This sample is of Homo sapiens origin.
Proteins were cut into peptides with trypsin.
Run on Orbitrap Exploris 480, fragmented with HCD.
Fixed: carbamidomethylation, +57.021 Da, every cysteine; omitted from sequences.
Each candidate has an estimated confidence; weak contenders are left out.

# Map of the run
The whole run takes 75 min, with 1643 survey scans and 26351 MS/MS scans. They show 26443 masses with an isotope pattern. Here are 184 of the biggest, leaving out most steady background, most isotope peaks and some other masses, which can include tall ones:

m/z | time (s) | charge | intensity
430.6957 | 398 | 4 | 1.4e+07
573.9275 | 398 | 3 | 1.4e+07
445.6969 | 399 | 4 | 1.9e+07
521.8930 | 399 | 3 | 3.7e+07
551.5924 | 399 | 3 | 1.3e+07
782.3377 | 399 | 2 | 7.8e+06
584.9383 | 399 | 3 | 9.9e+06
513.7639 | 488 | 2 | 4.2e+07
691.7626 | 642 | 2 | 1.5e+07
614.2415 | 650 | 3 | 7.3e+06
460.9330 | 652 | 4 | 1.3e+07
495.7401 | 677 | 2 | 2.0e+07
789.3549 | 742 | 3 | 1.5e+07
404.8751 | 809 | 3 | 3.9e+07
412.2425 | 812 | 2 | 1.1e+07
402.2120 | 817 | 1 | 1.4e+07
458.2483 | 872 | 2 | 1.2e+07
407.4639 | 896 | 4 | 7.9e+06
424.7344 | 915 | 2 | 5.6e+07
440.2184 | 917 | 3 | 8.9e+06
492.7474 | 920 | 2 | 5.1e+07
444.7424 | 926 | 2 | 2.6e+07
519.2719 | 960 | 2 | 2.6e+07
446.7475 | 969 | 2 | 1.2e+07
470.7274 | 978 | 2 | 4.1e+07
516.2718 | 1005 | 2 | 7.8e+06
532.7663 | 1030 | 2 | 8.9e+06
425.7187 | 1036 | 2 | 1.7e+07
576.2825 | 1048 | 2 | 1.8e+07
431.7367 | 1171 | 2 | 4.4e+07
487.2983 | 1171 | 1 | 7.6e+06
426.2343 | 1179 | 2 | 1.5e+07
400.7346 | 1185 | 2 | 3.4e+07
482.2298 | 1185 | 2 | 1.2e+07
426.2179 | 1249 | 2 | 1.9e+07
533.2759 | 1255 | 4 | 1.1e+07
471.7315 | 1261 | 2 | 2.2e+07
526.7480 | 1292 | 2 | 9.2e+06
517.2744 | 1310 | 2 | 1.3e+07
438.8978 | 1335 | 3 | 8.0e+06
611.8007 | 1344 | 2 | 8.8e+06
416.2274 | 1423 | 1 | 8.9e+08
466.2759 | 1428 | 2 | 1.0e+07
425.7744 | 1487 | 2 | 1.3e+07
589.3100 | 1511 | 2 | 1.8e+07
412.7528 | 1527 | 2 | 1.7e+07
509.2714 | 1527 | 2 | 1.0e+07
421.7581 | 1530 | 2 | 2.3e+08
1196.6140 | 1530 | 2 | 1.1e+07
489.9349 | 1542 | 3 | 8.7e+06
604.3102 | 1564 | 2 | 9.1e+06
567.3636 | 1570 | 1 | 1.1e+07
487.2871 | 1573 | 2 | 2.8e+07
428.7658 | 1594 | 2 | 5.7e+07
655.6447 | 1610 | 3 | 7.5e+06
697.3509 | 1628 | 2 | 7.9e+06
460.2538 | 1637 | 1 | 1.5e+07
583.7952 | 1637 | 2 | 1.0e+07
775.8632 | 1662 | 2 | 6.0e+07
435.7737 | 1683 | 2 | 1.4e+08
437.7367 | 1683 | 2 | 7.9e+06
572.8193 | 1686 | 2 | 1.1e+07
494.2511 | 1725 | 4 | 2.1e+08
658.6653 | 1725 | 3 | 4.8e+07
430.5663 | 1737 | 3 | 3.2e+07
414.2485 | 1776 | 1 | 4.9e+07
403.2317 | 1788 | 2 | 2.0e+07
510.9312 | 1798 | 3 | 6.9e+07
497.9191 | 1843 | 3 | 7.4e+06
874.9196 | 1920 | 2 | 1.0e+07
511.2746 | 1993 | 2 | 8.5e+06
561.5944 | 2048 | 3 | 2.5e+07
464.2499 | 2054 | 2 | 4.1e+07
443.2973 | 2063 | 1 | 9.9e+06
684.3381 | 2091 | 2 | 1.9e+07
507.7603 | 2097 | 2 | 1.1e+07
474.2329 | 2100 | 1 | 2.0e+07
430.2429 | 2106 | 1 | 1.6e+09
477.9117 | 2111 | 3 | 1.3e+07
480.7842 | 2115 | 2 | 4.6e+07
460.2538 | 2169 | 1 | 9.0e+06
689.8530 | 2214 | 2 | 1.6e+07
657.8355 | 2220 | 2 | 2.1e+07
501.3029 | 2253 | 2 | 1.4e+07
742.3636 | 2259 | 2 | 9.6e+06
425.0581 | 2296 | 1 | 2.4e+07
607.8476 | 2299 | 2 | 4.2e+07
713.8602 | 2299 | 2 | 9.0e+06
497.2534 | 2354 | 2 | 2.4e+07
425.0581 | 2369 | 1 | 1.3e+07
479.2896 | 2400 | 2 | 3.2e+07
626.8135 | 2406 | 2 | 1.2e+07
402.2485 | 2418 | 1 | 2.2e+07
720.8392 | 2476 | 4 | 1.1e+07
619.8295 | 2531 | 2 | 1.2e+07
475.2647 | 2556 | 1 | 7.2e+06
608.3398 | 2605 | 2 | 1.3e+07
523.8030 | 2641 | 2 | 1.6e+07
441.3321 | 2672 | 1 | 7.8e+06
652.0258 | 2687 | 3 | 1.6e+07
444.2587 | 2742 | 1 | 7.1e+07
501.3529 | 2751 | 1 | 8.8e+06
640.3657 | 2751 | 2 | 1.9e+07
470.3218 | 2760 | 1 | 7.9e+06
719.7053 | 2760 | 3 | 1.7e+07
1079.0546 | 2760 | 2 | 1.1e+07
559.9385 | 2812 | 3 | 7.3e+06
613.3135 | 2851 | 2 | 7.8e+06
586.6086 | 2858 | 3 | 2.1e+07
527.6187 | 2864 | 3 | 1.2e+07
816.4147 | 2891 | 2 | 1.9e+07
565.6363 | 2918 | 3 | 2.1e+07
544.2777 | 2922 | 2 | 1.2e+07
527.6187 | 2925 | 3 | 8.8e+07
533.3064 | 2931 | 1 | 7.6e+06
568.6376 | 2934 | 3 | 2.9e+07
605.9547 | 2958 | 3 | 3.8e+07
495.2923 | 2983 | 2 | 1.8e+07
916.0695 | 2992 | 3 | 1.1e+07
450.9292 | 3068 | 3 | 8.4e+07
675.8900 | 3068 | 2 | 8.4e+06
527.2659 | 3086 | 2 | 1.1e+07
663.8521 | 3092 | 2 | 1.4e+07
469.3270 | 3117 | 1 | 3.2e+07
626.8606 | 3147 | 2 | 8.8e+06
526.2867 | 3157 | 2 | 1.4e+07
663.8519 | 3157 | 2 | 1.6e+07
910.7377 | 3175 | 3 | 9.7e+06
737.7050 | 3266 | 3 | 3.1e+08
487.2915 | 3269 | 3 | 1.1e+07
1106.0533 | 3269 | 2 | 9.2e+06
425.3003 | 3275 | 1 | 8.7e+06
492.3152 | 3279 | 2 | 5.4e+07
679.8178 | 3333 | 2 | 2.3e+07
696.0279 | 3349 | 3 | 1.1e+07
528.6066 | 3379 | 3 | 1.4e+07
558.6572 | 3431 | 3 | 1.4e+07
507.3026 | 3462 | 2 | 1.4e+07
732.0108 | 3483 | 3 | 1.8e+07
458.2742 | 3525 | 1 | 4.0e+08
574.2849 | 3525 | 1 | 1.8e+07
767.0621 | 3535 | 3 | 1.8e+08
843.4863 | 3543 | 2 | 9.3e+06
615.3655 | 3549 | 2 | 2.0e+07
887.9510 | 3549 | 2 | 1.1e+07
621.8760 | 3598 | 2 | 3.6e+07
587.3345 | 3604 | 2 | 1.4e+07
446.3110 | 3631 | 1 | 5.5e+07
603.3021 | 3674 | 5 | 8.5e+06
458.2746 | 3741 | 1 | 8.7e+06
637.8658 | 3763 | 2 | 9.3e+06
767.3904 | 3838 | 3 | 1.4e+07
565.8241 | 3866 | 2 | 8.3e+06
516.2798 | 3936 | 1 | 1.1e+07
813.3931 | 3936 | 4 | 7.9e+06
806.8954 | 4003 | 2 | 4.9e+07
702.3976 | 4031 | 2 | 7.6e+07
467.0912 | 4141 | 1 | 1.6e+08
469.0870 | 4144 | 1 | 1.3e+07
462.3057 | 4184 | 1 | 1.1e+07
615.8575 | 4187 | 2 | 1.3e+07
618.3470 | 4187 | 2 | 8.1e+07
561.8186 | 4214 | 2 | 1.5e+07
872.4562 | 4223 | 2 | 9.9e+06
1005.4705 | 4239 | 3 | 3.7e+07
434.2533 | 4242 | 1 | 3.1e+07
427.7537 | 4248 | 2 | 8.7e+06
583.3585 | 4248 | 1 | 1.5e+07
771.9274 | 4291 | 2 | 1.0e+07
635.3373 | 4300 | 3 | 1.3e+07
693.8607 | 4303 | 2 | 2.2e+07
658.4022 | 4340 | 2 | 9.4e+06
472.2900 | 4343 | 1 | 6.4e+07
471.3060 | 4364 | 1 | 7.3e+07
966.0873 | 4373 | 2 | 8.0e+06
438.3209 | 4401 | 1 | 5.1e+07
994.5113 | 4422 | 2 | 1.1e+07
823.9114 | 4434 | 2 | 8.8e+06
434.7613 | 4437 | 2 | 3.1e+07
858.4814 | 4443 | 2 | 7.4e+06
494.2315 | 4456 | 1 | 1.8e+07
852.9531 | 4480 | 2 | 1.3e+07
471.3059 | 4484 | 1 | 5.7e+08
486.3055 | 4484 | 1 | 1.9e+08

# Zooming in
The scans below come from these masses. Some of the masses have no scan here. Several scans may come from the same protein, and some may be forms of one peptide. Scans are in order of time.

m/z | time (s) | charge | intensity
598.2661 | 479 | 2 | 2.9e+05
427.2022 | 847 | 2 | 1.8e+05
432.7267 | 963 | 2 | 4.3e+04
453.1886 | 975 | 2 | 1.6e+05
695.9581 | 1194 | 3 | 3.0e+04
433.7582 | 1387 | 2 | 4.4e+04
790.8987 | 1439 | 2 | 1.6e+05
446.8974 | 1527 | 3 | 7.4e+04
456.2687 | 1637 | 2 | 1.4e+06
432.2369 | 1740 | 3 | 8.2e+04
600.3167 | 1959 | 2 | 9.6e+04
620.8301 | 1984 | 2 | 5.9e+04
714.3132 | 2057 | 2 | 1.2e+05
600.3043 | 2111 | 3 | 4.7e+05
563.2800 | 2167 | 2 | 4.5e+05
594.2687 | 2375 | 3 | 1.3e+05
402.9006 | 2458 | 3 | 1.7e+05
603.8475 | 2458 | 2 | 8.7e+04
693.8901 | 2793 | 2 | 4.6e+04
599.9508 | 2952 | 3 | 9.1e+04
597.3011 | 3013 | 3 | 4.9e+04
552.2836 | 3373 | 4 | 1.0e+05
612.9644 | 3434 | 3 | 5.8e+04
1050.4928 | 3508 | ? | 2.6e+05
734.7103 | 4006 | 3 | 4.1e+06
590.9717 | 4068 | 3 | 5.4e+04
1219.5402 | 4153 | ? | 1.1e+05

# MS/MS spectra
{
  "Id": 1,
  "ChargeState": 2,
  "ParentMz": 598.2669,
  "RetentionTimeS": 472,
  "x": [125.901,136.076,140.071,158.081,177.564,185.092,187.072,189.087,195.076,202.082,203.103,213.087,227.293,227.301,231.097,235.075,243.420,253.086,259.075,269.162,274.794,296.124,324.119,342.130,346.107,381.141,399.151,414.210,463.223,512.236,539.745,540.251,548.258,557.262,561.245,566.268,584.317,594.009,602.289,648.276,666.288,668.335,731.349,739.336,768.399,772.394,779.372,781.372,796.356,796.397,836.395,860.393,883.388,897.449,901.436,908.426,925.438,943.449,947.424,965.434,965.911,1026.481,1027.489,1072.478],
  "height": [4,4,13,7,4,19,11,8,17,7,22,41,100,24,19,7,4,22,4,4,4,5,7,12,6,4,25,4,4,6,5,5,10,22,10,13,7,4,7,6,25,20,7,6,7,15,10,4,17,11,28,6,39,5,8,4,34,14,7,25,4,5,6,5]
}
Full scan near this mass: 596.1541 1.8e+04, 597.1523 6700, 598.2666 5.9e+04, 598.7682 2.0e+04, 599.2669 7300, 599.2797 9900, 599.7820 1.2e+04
Rank 1: ETEGLRQEM[Oxidation]S [confident, 99%]
Peaks accounted for:
187.072: internal-EG
189.087: y2-64
203.103: a2
213.087: b2-18
231.097: b2
235.075: y2-18
253.086: y2
342.130: b3-18
399.151: b4-18
414.210: internal-RQE
463.223: b8-18^2
512.236: b5-18
561.245: internal-RQEM[Oxidation]
566.268: parent-64^2
602.289: y5-64
648.276: y5-18
666.288: y5
668.335: b6-18
772.394: y7-64
779.372: y6
796.397: b7-18
836.395: y7
901.436: y8-64
925.438: b8-18
943.449: b8
947.424: y8-18
965.434: y8
1026.481: b9-64
1027.489: b9-64 iso1
1072.478: b9-18

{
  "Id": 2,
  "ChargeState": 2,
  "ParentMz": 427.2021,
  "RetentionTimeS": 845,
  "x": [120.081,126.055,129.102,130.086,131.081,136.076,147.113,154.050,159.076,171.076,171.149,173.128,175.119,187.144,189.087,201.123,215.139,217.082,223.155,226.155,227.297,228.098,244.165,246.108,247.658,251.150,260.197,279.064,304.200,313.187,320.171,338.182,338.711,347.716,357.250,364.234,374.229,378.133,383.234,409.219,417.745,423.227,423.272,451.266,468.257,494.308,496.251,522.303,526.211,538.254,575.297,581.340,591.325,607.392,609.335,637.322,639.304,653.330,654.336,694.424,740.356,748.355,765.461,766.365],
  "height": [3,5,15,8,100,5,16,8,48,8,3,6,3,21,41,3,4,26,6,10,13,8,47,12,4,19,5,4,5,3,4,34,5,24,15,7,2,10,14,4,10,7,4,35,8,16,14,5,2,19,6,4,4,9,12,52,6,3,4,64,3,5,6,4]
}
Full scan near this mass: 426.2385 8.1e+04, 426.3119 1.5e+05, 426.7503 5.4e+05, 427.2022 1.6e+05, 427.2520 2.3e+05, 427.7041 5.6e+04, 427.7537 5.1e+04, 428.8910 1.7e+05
Rank 1: SEVDM[Dioxidation]LK [fairly confident, 90%]
Peaks accounted for:
129.102: y1-18
130.086: y1-17
147.113: y1
189.087: a2
217.082: b2
260.197: y2
378.133: internal-VDM[Dioxidation]
423.227: y3
538.254: y4
637.322: y5
748.355: y6-18
766.365: y6

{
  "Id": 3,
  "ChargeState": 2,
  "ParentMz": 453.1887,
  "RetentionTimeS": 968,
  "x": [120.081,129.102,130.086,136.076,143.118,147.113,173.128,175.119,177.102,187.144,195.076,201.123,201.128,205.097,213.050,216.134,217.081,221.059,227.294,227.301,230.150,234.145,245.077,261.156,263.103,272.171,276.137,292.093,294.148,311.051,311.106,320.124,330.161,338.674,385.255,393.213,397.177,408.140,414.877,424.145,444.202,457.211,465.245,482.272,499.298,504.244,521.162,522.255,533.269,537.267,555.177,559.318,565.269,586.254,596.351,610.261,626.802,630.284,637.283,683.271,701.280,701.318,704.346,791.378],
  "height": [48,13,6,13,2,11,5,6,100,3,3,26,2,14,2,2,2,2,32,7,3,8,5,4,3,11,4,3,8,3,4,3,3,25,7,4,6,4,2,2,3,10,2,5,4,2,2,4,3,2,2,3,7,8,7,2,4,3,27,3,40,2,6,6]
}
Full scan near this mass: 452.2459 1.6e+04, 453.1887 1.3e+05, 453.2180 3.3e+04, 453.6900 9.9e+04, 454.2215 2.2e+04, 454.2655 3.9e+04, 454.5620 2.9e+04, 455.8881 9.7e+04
Rank 1: GFDEYM[Oxidation]K [confident, 99%]
Peaks accounted for:
120.081: immonium F
129.102: y1-18
130.086: y1-17
136.076: immonium Y
147.113: y1
177.102: a2
205.097: b2
217.081: internal-DE-28
230.150: y2-64
245.077: internal-DE
263.103: internal-FD
276.137: y2-18
294.148: y2
311.106: internal-YM[Oxidation]
320.124: b3
393.213: y3-64
408.140: internal-DEY
457.211: y3
522.255: y4-64
555.177: internal-DEYM[Oxidation]
586.254: y4
637.283: y5-64
683.271: y5-18
701.280: y5

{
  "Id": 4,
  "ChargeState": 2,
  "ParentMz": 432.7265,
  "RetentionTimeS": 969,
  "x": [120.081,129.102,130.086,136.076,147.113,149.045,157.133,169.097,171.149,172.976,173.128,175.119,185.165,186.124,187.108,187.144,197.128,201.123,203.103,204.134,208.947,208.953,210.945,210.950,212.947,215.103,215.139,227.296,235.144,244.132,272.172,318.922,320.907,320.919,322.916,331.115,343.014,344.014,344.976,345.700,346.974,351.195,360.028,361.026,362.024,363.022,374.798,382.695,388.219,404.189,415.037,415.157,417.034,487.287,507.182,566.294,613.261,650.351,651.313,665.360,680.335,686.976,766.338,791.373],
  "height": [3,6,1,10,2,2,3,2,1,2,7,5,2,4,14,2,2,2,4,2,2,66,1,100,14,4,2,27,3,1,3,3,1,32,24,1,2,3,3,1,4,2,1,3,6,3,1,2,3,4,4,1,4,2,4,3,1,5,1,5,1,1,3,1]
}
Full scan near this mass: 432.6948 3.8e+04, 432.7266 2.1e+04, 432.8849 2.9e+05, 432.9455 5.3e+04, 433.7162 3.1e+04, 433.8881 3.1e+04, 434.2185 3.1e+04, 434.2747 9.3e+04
Rank 1: DVYVGKPS [leaning, 65%] or other [doubtful, 35%]
Peaks accounted for:
136.076: immonium Y
187.108: a2
203.103: y2
215.103: b2
235.144: y5-18^2
388.219: y4
487.287: y5
650.351: y6

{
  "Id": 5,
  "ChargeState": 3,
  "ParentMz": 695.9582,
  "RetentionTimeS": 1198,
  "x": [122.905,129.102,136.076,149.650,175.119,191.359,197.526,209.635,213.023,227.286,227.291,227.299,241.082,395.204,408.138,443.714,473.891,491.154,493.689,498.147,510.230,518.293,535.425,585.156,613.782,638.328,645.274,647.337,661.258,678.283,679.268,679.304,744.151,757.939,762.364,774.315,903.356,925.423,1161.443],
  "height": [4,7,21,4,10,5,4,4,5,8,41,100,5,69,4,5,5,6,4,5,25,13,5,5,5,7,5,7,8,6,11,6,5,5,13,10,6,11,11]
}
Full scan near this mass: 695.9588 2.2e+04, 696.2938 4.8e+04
Rank 1: KEEEEEEEEYDEGSNLK [fairly confident, 90%]
Peaks accounted for:
129.102: y1-18
136.076: immonium Y
408.138: internal-EYD
518.293: y5
645.274: b5
647.337: y6
762.364: y7
774.315: b6
903.356: b7
925.423: y8
1161.443: b9

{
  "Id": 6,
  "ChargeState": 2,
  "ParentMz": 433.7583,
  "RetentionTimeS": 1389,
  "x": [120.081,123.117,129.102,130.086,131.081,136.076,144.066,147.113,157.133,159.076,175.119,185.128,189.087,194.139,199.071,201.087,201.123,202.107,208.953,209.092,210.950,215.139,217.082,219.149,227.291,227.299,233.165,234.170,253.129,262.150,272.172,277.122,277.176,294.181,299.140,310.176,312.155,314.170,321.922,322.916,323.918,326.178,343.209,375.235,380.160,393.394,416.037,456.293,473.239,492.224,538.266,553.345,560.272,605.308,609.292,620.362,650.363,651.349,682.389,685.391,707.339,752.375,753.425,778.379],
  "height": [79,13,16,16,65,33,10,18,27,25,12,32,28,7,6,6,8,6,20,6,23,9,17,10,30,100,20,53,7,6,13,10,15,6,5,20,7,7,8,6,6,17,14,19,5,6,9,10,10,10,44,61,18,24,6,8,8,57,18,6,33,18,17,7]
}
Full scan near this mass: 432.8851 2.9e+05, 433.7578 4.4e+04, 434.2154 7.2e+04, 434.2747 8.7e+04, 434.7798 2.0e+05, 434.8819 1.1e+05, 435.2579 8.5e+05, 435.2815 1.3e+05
Rank 1: LAEPLAPR [confident, 99%]
Peaks accounted for:
157.133: a2
175.119: y1
185.128: b2
272.172: y2
277.176: y5^2
314.170: b3
326.178: y3-17
343.209: y3
456.293: y4
553.345: y5
682.389: y6
753.425: y7

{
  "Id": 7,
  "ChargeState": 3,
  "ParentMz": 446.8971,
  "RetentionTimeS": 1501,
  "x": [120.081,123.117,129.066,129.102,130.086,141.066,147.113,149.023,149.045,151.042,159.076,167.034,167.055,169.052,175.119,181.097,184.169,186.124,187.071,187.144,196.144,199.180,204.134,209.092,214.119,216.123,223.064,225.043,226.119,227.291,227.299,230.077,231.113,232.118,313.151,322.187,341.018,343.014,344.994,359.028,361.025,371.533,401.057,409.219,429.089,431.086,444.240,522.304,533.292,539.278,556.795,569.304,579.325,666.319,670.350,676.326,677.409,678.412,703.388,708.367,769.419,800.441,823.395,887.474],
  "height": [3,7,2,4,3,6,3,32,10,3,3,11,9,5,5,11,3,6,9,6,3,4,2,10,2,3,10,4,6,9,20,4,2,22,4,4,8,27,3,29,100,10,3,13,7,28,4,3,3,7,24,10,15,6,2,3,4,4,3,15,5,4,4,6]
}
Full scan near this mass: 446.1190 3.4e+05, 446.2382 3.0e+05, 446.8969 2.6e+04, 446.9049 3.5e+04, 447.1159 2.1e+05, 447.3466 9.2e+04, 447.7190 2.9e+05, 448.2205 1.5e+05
Rank 1: EPPQSPWDRVK [fairly confident, 90%]
Peaks accounted for:
129.102: y1-18
130.086: y1-17
147.113: y1
209.092: b2-18
371.533: y9^3
444.240: y7^2
556.795: y9^2
703.388: y5
800.441: y6
887.474: y7

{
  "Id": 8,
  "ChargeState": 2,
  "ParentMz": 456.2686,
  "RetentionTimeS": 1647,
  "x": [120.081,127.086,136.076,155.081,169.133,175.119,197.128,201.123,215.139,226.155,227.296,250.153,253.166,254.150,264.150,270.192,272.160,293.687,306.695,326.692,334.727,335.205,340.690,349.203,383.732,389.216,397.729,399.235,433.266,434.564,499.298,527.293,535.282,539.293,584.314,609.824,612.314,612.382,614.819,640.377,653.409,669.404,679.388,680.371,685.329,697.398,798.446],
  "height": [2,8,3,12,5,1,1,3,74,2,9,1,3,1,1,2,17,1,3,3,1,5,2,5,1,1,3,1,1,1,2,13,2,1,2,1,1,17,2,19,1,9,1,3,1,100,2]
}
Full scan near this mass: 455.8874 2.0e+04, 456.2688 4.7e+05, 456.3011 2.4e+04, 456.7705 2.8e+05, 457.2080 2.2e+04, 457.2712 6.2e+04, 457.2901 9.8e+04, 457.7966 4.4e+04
Rank 1: LREQLGPV [confident, 99%]
Peaks accounted for:
127.086: internal-GP-28
155.081: internal-GP
197.128: y2-18
215.139: y2
253.166: b2-17
254.150: y3-18
264.150: b4^2
270.192: b2
272.160: y3
340.690: b6-17^2
349.203: b6^2
389.216: b7-17^2
397.729: b7^2
399.235: b3
499.298: a4
527.293: b4
612.382: a5
640.377: b5
669.404: a6
679.388: b6-18
680.371: b6-17
697.398: b6
798.446: y7

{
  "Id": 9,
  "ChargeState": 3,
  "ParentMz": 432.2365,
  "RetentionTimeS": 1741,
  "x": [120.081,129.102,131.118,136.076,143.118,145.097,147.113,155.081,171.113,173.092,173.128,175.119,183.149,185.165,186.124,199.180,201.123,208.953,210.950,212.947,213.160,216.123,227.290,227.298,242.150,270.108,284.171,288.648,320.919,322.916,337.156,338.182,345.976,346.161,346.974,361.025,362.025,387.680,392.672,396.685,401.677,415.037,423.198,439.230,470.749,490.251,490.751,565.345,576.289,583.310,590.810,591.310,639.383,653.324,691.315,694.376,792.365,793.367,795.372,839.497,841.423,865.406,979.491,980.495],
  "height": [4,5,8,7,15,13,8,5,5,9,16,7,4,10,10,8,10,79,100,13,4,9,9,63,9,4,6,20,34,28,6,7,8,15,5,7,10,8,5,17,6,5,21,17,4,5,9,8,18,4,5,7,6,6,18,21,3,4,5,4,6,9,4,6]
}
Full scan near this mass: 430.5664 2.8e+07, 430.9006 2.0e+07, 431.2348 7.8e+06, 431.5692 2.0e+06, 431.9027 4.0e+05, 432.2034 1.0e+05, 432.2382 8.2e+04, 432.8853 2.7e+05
Rank 1: LSLDIEIATYR as its M+1 isotope [tentative, 40%] or other [tentative, 60%]
Peaks accounted for:
136.076: immonium Y
173.128: a2
175.119: y1
201.123: b2
338.182: y2
439.230: y3
490.751: y8^2
590.810: y10^2
591.310: y10^2 iso1
980.495: y8

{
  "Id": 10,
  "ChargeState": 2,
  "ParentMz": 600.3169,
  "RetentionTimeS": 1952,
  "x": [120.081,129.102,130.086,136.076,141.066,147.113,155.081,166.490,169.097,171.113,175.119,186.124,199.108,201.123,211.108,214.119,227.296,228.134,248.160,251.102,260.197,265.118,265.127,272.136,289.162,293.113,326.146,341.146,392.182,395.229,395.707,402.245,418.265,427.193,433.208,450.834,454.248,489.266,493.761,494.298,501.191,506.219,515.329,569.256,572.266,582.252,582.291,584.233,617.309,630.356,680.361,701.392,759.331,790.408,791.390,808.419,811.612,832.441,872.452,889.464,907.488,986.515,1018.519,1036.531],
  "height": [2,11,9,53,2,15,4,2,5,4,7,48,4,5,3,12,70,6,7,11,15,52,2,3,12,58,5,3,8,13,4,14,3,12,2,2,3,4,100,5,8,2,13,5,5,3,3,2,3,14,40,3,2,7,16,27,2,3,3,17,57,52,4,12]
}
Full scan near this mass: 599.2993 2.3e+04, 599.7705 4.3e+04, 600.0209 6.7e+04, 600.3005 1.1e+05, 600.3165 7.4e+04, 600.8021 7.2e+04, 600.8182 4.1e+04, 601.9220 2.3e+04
Rank 1: NVPGGEIDASLK [confident, 99%]
Peaks accounted for:
129.102: y1-18
130.086: y1-17
147.113: y1
186.124: a2
214.119: b2
260.197: y2
341.146: internal-PGGE
418.265: y4
493.761: y10^2
569.256: internal-PGGEID
832.441: y8
889.464: y9
986.515: y10

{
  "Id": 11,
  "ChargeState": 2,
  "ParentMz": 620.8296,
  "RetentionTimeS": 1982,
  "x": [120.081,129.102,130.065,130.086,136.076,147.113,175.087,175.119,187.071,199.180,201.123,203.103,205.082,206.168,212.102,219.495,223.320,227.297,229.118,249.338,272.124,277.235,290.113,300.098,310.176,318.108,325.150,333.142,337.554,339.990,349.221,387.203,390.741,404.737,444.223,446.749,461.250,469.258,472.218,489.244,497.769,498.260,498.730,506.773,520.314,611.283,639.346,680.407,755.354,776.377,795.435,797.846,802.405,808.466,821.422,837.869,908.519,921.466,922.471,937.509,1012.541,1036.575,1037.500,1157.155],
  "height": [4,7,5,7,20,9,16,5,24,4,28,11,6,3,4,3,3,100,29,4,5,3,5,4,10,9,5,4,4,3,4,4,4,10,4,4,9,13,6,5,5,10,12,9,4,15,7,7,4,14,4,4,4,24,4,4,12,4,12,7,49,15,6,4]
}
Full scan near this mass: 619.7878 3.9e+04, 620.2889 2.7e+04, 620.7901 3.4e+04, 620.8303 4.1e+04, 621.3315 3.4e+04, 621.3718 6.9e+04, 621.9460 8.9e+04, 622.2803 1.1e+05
Rank 1: VEPLRAELQEG [confident, 99%]
Peaks accounted for:
187.071: y2-18
201.123: a2
205.082: y2
229.118: b2
333.142: y3
497.769: y9-18^2
498.260: y9-17^2
506.773: y9^2
680.407: internal-PLRAEL
795.435: b7
802.405: y7
908.519: b8
1012.541: y9
1036.575: b9

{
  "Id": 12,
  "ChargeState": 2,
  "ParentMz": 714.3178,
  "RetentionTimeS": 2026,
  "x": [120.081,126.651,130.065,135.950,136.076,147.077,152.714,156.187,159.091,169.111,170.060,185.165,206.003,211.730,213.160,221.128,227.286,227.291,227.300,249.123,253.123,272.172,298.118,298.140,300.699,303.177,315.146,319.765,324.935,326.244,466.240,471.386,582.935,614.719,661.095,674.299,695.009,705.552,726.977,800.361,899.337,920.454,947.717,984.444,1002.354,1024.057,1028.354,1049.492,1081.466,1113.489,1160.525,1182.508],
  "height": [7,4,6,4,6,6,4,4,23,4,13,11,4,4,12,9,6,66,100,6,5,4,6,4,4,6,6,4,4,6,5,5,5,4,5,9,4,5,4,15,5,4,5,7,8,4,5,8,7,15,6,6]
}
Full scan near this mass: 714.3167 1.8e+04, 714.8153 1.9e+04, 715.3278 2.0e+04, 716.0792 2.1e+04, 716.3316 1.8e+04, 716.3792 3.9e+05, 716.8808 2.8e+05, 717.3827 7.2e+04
Rank 1: WQEEM[Oxidation]ELYRQ [leaning, 75%] or other [doubtful, 25%]
Peaks accounted for:
136.076: immonium Y
147.077: y1
159.091: immonium W
298.118: b2-17
303.177: y2
315.146: b2
466.240: y3
984.444: y7
1049.492: y8-64
1113.489: y8

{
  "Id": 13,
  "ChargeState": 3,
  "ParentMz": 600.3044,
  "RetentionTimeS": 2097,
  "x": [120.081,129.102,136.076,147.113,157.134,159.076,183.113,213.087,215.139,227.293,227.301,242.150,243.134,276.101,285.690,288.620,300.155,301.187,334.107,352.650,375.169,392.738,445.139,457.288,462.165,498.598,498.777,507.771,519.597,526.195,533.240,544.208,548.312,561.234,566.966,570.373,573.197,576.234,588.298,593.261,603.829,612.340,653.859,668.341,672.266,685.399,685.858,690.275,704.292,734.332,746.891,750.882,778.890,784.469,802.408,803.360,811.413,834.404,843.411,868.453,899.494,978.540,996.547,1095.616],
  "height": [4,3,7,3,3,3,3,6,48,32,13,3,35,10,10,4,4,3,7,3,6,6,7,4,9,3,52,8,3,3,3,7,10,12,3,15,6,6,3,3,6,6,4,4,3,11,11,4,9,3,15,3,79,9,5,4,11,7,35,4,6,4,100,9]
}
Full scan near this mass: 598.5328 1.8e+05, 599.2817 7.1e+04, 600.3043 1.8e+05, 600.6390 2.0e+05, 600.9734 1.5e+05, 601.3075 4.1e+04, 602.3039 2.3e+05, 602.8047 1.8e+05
Rank 1: IEGEM[Oxidation]QVPDVDIRGPK [confident, 99%]
Peaks accounted for:
129.102: y1-18
147.113: y1
213.087: internal-PD
215.139: a2
243.134: b2
276.101: internal-M[Oxidation]Q
285.690: y5^2
300.155: b3
301.187: y3
334.107: internal-GEM[Oxidation]
375.169: internal-M[Oxidation]QV
392.738: y7^2
457.288: y4
462.165: internal-GEM[Oxidation]Q
498.777: y9^2
519.597: y14^3
548.312: y10^2
570.373: y5
576.234: b5
603.829: y11-17^2
612.340: y11^2
653.859: y12-64^2
685.399: y6
685.858: y12^2
704.292: b6
746.891: y14-64^2
778.890: y14^2
784.469: y7
803.360: b7
811.413: y15-64^2
834.404: y15-18^2
843.411: y15^2
899.494: y8
978.540: y9-18
996.547: y9
1095.616: y10

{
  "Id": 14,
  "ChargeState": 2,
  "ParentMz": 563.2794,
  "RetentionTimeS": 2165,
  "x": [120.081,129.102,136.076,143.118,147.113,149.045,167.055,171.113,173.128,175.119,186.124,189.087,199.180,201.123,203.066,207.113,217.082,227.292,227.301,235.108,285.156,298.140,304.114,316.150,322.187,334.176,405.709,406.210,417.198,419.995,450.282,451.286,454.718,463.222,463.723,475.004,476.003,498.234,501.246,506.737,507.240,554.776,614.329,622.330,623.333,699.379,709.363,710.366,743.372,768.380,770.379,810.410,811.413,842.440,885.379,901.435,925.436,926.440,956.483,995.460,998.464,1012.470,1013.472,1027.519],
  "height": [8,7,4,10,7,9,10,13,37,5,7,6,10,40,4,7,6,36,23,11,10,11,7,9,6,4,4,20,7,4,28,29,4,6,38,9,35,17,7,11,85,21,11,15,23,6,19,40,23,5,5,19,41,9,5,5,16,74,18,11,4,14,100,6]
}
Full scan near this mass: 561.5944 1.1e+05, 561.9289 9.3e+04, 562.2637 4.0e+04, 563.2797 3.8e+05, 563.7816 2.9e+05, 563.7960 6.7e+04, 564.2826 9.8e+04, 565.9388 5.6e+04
Rank 1: ISDTSGDFRK [confident, 99%]
Peaks accounted for:
120.081: immonium F
129.102: y1-18
147.113: y1
173.128: a2
201.123: b2
298.140: b3-18
304.114: internal-SDT
316.150: b3
405.709: y7^2
417.198: b4
450.282: y3
463.222: y8^2
506.737: y9^2
622.330: y5
709.363: y6
810.410: y7
925.436: y8
1012.470: y9

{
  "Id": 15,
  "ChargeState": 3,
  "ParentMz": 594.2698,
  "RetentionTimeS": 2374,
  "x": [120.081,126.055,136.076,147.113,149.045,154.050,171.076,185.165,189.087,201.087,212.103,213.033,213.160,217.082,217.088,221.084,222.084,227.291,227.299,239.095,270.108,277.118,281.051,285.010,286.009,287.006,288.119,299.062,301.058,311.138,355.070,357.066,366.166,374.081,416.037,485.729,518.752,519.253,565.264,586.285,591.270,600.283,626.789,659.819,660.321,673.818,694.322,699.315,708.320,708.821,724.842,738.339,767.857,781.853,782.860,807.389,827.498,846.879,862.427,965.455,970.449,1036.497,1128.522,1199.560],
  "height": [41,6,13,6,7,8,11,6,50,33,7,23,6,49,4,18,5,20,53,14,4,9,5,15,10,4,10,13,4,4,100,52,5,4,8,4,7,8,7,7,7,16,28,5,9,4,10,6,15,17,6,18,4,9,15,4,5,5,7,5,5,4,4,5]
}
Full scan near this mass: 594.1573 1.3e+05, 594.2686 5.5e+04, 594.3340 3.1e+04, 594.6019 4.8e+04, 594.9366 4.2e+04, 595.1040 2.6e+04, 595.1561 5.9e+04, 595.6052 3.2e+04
Rank 1: SEASAFGASHHVAYFEA [leaning, 80%] or other [doubtful, 20%]
Peaks accounted for:
120.081: immonium F
136.076: immonium Y
189.087: a2
201.087: y2-18
217.082: b2
270.108: b3-18
288.119: b3
366.166: y3
591.270: b12^2
626.789: b13^2
699.315: b14-18^2
708.320: b14^2
708.821: b14^2 iso1
738.339: y14-18^2
781.853: b15^2
782.860: y15^2

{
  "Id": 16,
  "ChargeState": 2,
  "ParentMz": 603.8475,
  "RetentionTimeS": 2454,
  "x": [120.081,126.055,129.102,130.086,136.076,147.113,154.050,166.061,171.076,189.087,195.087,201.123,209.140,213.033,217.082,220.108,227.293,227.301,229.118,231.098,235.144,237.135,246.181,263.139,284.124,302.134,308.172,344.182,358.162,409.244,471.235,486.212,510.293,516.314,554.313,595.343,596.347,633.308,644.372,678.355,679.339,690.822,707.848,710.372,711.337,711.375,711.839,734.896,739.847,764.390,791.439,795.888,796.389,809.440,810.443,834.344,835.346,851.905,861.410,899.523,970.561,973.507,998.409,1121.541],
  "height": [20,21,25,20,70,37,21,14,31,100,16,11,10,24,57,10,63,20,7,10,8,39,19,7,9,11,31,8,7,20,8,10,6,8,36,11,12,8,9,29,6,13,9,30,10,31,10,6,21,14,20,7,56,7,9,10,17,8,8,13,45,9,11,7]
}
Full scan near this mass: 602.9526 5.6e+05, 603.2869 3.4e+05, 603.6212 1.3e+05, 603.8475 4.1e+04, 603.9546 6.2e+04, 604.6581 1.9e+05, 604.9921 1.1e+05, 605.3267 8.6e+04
Rank 1: VHAYIISYLK [confident, 99%]
Peaks accounted for:
129.102: y1-18
130.086: y1-17
136.076: immonium Y
147.113: y1
209.140: a2
237.135: b2
308.172: b3
471.235: b4
510.293: y4
554.313: y9^2
899.523: y7
970.561: y8
Likely co-fragmented peptide: SELGHYM[Oxidation]YVDSVYVK/3 at m/z 602.62, with b2 217.082, y2 246.181, y3 409.244, y5 595.343, y6 710.372, y7 809.440, b7 834.344

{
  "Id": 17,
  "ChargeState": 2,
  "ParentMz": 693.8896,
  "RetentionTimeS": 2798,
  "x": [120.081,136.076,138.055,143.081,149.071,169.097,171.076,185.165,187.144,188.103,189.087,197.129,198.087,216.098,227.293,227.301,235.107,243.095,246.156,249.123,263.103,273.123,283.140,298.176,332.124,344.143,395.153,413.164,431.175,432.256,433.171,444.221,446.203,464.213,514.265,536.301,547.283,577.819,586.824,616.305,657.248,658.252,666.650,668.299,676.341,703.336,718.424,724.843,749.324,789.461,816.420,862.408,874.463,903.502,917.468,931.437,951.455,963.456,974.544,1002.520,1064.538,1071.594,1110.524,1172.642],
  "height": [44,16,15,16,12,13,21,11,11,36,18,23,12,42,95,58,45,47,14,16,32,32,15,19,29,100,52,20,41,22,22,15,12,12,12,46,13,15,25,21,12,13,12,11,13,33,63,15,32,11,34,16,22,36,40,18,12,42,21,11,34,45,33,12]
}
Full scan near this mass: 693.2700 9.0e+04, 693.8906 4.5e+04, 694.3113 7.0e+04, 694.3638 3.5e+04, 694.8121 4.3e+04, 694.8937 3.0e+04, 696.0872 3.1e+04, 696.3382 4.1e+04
Rank 1: LTTPANAPIGLYR [confident, 99%]
Peaks accounted for:
136.076: immonium Y
187.144: a2
197.129: b2-18
283.140: internal-PAN
298.176: b3-18
536.301: y10^2
577.819: y11-18^2
586.824: y11^2
718.424: y6
789.461: y7
903.502: y8
974.544: y9
1071.594: y10
1172.642: y11

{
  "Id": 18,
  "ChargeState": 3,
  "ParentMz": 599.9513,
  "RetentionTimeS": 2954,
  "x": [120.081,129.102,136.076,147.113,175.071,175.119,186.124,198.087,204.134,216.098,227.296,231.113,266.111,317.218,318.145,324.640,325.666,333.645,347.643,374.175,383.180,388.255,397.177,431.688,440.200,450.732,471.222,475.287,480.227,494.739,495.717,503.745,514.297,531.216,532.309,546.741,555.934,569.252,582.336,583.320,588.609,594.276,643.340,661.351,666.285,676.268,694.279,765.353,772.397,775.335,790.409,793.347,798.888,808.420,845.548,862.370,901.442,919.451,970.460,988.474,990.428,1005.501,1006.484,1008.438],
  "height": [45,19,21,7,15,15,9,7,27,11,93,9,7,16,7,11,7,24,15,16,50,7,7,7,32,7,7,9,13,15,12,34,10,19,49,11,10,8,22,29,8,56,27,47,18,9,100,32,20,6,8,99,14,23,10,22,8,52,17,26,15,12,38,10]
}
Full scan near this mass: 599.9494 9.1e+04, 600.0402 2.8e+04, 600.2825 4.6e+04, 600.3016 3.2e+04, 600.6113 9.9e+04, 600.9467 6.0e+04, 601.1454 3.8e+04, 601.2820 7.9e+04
Rank 1: DSGRDYVS[Dehydrated]QFEGSALGK [fairly confident, 90%]
Peaks accounted for:
120.081: immonium F
129.102: y1-18
136.076: immonium Y
147.113: y1
175.071: a2
186.124: y2-18
198.087: internal-S[Dehydrated]Q
204.134: y2
216.098: internal-GSA
266.111: b5^2
317.218: y3
347.643: b6^2
388.255: y4
397.177: b7^2
431.688: b8^2
475.287: y5
494.739: y10-17^2
495.717: b9^2
514.297: y6-18
531.216: b5
532.309: y6
569.252: b10^2
594.276: parent-17^3
643.340: y7-18
661.351: y7
666.285: a6
676.268: b6-18
694.279: b6
765.353: a7
775.335: b7-18
790.409: y8-18
793.347: b7
808.420: y8
862.370: b8
919.451: y9-17
988.474: y10-17
990.428: b9
1005.501: y10

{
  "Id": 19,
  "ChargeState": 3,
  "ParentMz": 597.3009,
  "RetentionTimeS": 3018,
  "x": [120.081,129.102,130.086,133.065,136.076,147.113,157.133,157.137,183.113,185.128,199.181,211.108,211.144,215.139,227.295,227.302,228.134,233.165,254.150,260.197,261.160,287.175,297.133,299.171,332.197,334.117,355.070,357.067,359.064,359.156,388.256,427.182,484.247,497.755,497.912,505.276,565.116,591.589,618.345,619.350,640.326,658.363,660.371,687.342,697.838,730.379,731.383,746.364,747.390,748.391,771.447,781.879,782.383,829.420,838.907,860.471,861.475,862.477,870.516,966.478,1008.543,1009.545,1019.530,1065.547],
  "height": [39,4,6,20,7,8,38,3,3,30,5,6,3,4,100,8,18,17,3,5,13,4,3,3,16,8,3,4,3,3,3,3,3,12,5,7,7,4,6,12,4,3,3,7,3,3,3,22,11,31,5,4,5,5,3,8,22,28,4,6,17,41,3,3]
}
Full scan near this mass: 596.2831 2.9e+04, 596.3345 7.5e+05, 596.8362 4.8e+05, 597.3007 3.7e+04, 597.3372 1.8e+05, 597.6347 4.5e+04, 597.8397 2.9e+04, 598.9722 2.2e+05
Rank 1: LNAPDVDVHGPDWNLK [fairly confident, 90%]
Peaks accounted for:
129.102: y1-18
130.086: y1-17
147.113: y1
211.108: b2-17
228.134: b2
260.197: y2
299.171: b3
497.912: y13^3
640.326: y11^2
697.838: y12^2
746.364: y13^2
781.879: y14^2
782.383: y14^2 iso1
829.420: y7
838.907: y15^2
966.478: y8
1065.547: y9

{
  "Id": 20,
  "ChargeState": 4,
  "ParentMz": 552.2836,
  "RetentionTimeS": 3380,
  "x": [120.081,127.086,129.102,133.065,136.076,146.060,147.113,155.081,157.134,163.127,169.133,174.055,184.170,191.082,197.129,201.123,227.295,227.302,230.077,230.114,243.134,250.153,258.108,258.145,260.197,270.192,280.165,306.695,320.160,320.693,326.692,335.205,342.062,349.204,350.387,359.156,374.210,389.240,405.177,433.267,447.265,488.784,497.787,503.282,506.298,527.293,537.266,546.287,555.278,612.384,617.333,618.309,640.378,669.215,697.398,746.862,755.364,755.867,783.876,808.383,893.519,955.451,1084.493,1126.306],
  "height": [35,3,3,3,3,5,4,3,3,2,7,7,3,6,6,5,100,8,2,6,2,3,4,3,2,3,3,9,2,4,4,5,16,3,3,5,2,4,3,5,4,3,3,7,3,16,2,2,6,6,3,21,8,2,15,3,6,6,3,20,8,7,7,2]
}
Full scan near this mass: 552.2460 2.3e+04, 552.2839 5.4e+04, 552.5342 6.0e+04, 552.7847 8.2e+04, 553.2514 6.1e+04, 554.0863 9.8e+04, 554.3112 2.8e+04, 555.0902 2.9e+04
Relative to scan 8, this peptide measures about 1294.58 Da heavier. Recurring here: that scan's b2, b4, b5, b6 and b6^2.
Rank 1: LREQLGPVTQEFW[Trp->Kynurenin]DNLEK [fairly confident, 90%]
Peaks accounted for:
120.081: immonium F
127.086: b2-17^2
129.102: y1-18
147.113: y1
155.081: internal-GP
169.133: internal-PV-28
197.129: internal-PV
201.123: internal-VT
230.077: internal-DN
230.114: internal-TQ
243.134: internal-LE
258.108: internal-EQ
258.145: y2-18
270.192: b2
320.693: b5^2
349.204: b6^2
359.156: internal-TQE
389.240: y3
405.177: internal-QEF
447.265: b8^2
488.784: b9-18^2
497.787: b9^2
503.282: y4
527.293: b4
555.278: internal-PVTQE
612.384: a5
617.333: b11-18^2
618.309: y5
640.378: b5
697.398: b6
755.364: y12^2
755.867: y12^2 iso1
783.876: y13^2
808.383: y6
893.519: b8
955.451: y7
1084.493: y8

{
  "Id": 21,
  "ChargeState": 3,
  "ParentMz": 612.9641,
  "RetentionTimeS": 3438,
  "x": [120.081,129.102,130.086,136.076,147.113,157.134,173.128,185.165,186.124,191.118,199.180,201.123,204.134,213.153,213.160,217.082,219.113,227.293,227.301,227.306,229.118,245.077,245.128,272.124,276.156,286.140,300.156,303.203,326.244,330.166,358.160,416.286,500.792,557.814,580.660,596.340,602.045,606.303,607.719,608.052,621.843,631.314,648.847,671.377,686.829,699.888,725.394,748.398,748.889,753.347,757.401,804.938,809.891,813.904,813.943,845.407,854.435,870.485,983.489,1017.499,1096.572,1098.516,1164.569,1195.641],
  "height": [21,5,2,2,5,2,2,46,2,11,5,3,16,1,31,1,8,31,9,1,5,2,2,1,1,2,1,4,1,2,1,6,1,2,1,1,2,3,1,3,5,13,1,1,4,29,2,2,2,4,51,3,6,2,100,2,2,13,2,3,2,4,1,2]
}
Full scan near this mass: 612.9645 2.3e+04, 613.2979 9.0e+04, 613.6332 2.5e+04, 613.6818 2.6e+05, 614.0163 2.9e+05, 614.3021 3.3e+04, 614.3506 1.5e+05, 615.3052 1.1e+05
Rank 1: FALDEPFYEHLQAEK [confident, 99%]
Peaks accounted for:
120.081: immonium F
129.102: y1-18
130.086: y1-17
136.076: immonium Y
147.113: y1
191.118: a2
219.113: b2
276.156: y2
330.166: y3-17
631.314: y10^2
686.829: y11-18^2
725.394: y6
753.347: y12^2
809.891: y13^2
845.407: y14^2
854.435: y7
1017.499: y8
1164.569: y9

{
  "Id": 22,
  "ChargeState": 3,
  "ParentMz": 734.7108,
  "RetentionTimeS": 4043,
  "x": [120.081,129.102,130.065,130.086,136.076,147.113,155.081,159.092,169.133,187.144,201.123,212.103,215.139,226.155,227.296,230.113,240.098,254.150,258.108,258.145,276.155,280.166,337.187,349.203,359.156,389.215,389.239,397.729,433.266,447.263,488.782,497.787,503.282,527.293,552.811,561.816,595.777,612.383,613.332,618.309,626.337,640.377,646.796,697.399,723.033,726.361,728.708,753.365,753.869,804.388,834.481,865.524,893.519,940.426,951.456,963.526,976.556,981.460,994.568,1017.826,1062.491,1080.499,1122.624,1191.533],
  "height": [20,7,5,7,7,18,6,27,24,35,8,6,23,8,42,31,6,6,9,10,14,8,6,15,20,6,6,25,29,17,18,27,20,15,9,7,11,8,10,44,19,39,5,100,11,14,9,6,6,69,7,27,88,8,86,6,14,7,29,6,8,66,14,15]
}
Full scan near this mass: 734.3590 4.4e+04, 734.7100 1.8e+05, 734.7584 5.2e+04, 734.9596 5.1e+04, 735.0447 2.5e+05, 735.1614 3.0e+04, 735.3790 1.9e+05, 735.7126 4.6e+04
Relative to scan 20, this peptide measures about 3.99 Da lighter. Recurring here: scan 20's b6^2, b8, b8^2, b9^2, y1, y3, y4 and y5. Shifted by that mass, divided by the ion's charge: scan 20's y6 to 804.388, y7 to 951.456, y8 to 1080.499, y12^2 to 753.365.
Rank 1: LREQLGPVTQEFWDNLEK [confident, 99%]
Peaks accounted for:
120.081: immonium F
129.102: y1-18
130.086: y1-17
147.113: y1
155.081: internal-GP
159.092: immonium W
201.123: internal-VT
212.103: internal-TQ-18
230.113: internal-TQ
240.098: internal-EQ-18
254.150: internal-GPV
258.108: internal-EQ
258.145: y2-18
276.155: y2
349.203: b6^2
359.156: internal-TQE
389.215: b7-17^2
389.239: y3
397.729: b7^2
447.263: b8^2
488.782: b9-18^2
497.787: b9^2
503.282: y4
527.293: b4
552.811: b10-18^2
561.816: b10^2
595.777: y9-18^2
612.383: a5
618.309: y5
626.337: b11^2
640.377: b5
646.796: y10-17^2
697.399: b6
728.708: parent-18^3
753.365: y12^2
753.869: y12^2 iso1
804.388: y6
865.524: a8
893.519: b8
951.456: y7
976.556: b9-18
994.568: b9
1062.491: y8-18
1080.499: y8
1122.624: b10
1191.533: y9-17

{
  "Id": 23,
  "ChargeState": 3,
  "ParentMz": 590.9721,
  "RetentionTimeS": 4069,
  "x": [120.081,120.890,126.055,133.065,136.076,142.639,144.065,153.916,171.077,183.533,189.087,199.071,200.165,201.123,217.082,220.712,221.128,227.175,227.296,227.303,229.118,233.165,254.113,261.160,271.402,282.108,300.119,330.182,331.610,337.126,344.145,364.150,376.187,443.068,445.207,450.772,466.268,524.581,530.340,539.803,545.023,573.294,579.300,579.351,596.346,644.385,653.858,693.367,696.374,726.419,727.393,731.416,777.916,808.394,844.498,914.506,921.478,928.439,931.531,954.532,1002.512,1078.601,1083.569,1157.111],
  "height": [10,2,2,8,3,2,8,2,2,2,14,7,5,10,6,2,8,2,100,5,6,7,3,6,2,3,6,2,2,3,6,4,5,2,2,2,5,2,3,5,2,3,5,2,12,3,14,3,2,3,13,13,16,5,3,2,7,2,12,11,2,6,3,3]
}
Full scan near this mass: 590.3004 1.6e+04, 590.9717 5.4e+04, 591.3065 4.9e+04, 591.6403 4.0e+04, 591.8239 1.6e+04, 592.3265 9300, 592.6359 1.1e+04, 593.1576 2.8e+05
Rank 1: DTTFDLFSISNINRK [confident, 99%]
Peaks accounted for:
120.081: immonium F
189.087: a2
199.071: b2-18
217.082: b2
300.119: b3-18
364.150: internal-TFD
376.187: internal-FDL
466.268: y8^2
530.340: y4
539.803: y9^2
596.346: y10^2
644.385: y5
653.858: y11^2
727.393: y12^2
731.416: y6
777.916: y13^2
844.498: y7
914.506: y8-17
931.531: y8
1078.601: y9

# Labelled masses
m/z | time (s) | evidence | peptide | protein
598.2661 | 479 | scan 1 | ETEGLRQEM[Oxidation]S | APOA1
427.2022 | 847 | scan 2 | SEVDM[Dioxidation]LK | ANXA2 (or a close relative)
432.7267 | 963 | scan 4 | DVYVGKPS (uncertain) | LFNG, if the peptide is right
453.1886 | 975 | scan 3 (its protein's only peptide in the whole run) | GFDEYM[Oxidation]K | FABP5 (rests on one peptide)
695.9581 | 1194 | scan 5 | KEEEEEEEEYDEGSNLK | MLEC
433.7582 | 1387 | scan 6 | LAEPLAPR | LFNG
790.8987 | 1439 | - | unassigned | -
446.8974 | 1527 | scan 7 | EPPQSPWDRVK | APOA1
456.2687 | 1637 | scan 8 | LREQLGPV | APOA1
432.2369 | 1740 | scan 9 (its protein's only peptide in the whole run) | LSLDIEIATYR as its M+1 isotope (only a guess) | KRT73 (or a close relative), if the peptide is right (rests on one peptide)
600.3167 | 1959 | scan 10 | NVPGGEIDASLK | AHNAK
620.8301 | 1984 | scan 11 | VEPLRAELQEG | APOA1
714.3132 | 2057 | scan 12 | WQEEM[Oxidation]ELYRQ (uncertain) | APOA1, if the peptide is right
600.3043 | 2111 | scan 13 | IEGEM[Oxidation]QVPDVDIRGPK | AHNAK
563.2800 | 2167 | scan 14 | ISDTSGDFRK | ANXA2 (or a close relative)
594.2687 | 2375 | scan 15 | SEASAFGASHHVAYFEA (uncertain) | RRAS, if the peptide is right
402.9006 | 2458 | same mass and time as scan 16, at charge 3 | VHAYIISYLK | EHD2 (or a close relative)
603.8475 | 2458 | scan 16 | VHAYIISYLK | EHD2 (or a close relative)
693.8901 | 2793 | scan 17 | LTTPANAPIGLYR | TGM2
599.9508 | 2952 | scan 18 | DSGRDYVS[Dehydrated]QFEGSALGK | APOA1
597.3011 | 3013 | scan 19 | LNAPDVDVHGPDWNLK | AHNAK
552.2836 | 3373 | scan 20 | LREQLGPVTQEFW[Trp->Kynurenin]DNLEK | APOA1
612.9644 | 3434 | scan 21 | FALDEPFYEHLQAEK | THBS2
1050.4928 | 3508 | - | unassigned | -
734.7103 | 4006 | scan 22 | LREQLGPVTQEFWDNLEK | APOA1
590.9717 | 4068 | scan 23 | DTTFDLFSISNINRK | THBS2
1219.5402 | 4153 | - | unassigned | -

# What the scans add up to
- Scans 1, 7, 8, 11, 18, 20 and 22: 6 peptides of Apolipoprotein A-I (APOA1, P02647). These scans cover residues 26-36, 48-64, 84-111 and 143-153 of its 267 residues. Scan 12 may belong here too.
- Scans 2 and 14: 2 peptides of Annexin A2 (ANXA2, P07355). These scans cover residues 160-169 and 296-302 of its 339 residues. Each could also come from a close relative.
- Scans 10, 13 and 19: 3 peptides of Neuroblast differentiation-associated protein AHNAK (AHNAK, Q09666). These scans cover residues 1092-1107, 3458-3473 and 5045-5056 of its 5890 residues.
- Scans 21 and 23: 2 peptides of Thrombospondin-2 (THBS2, P35442). These scans cover residues 24-38 and 173-187 of its 1172 residues.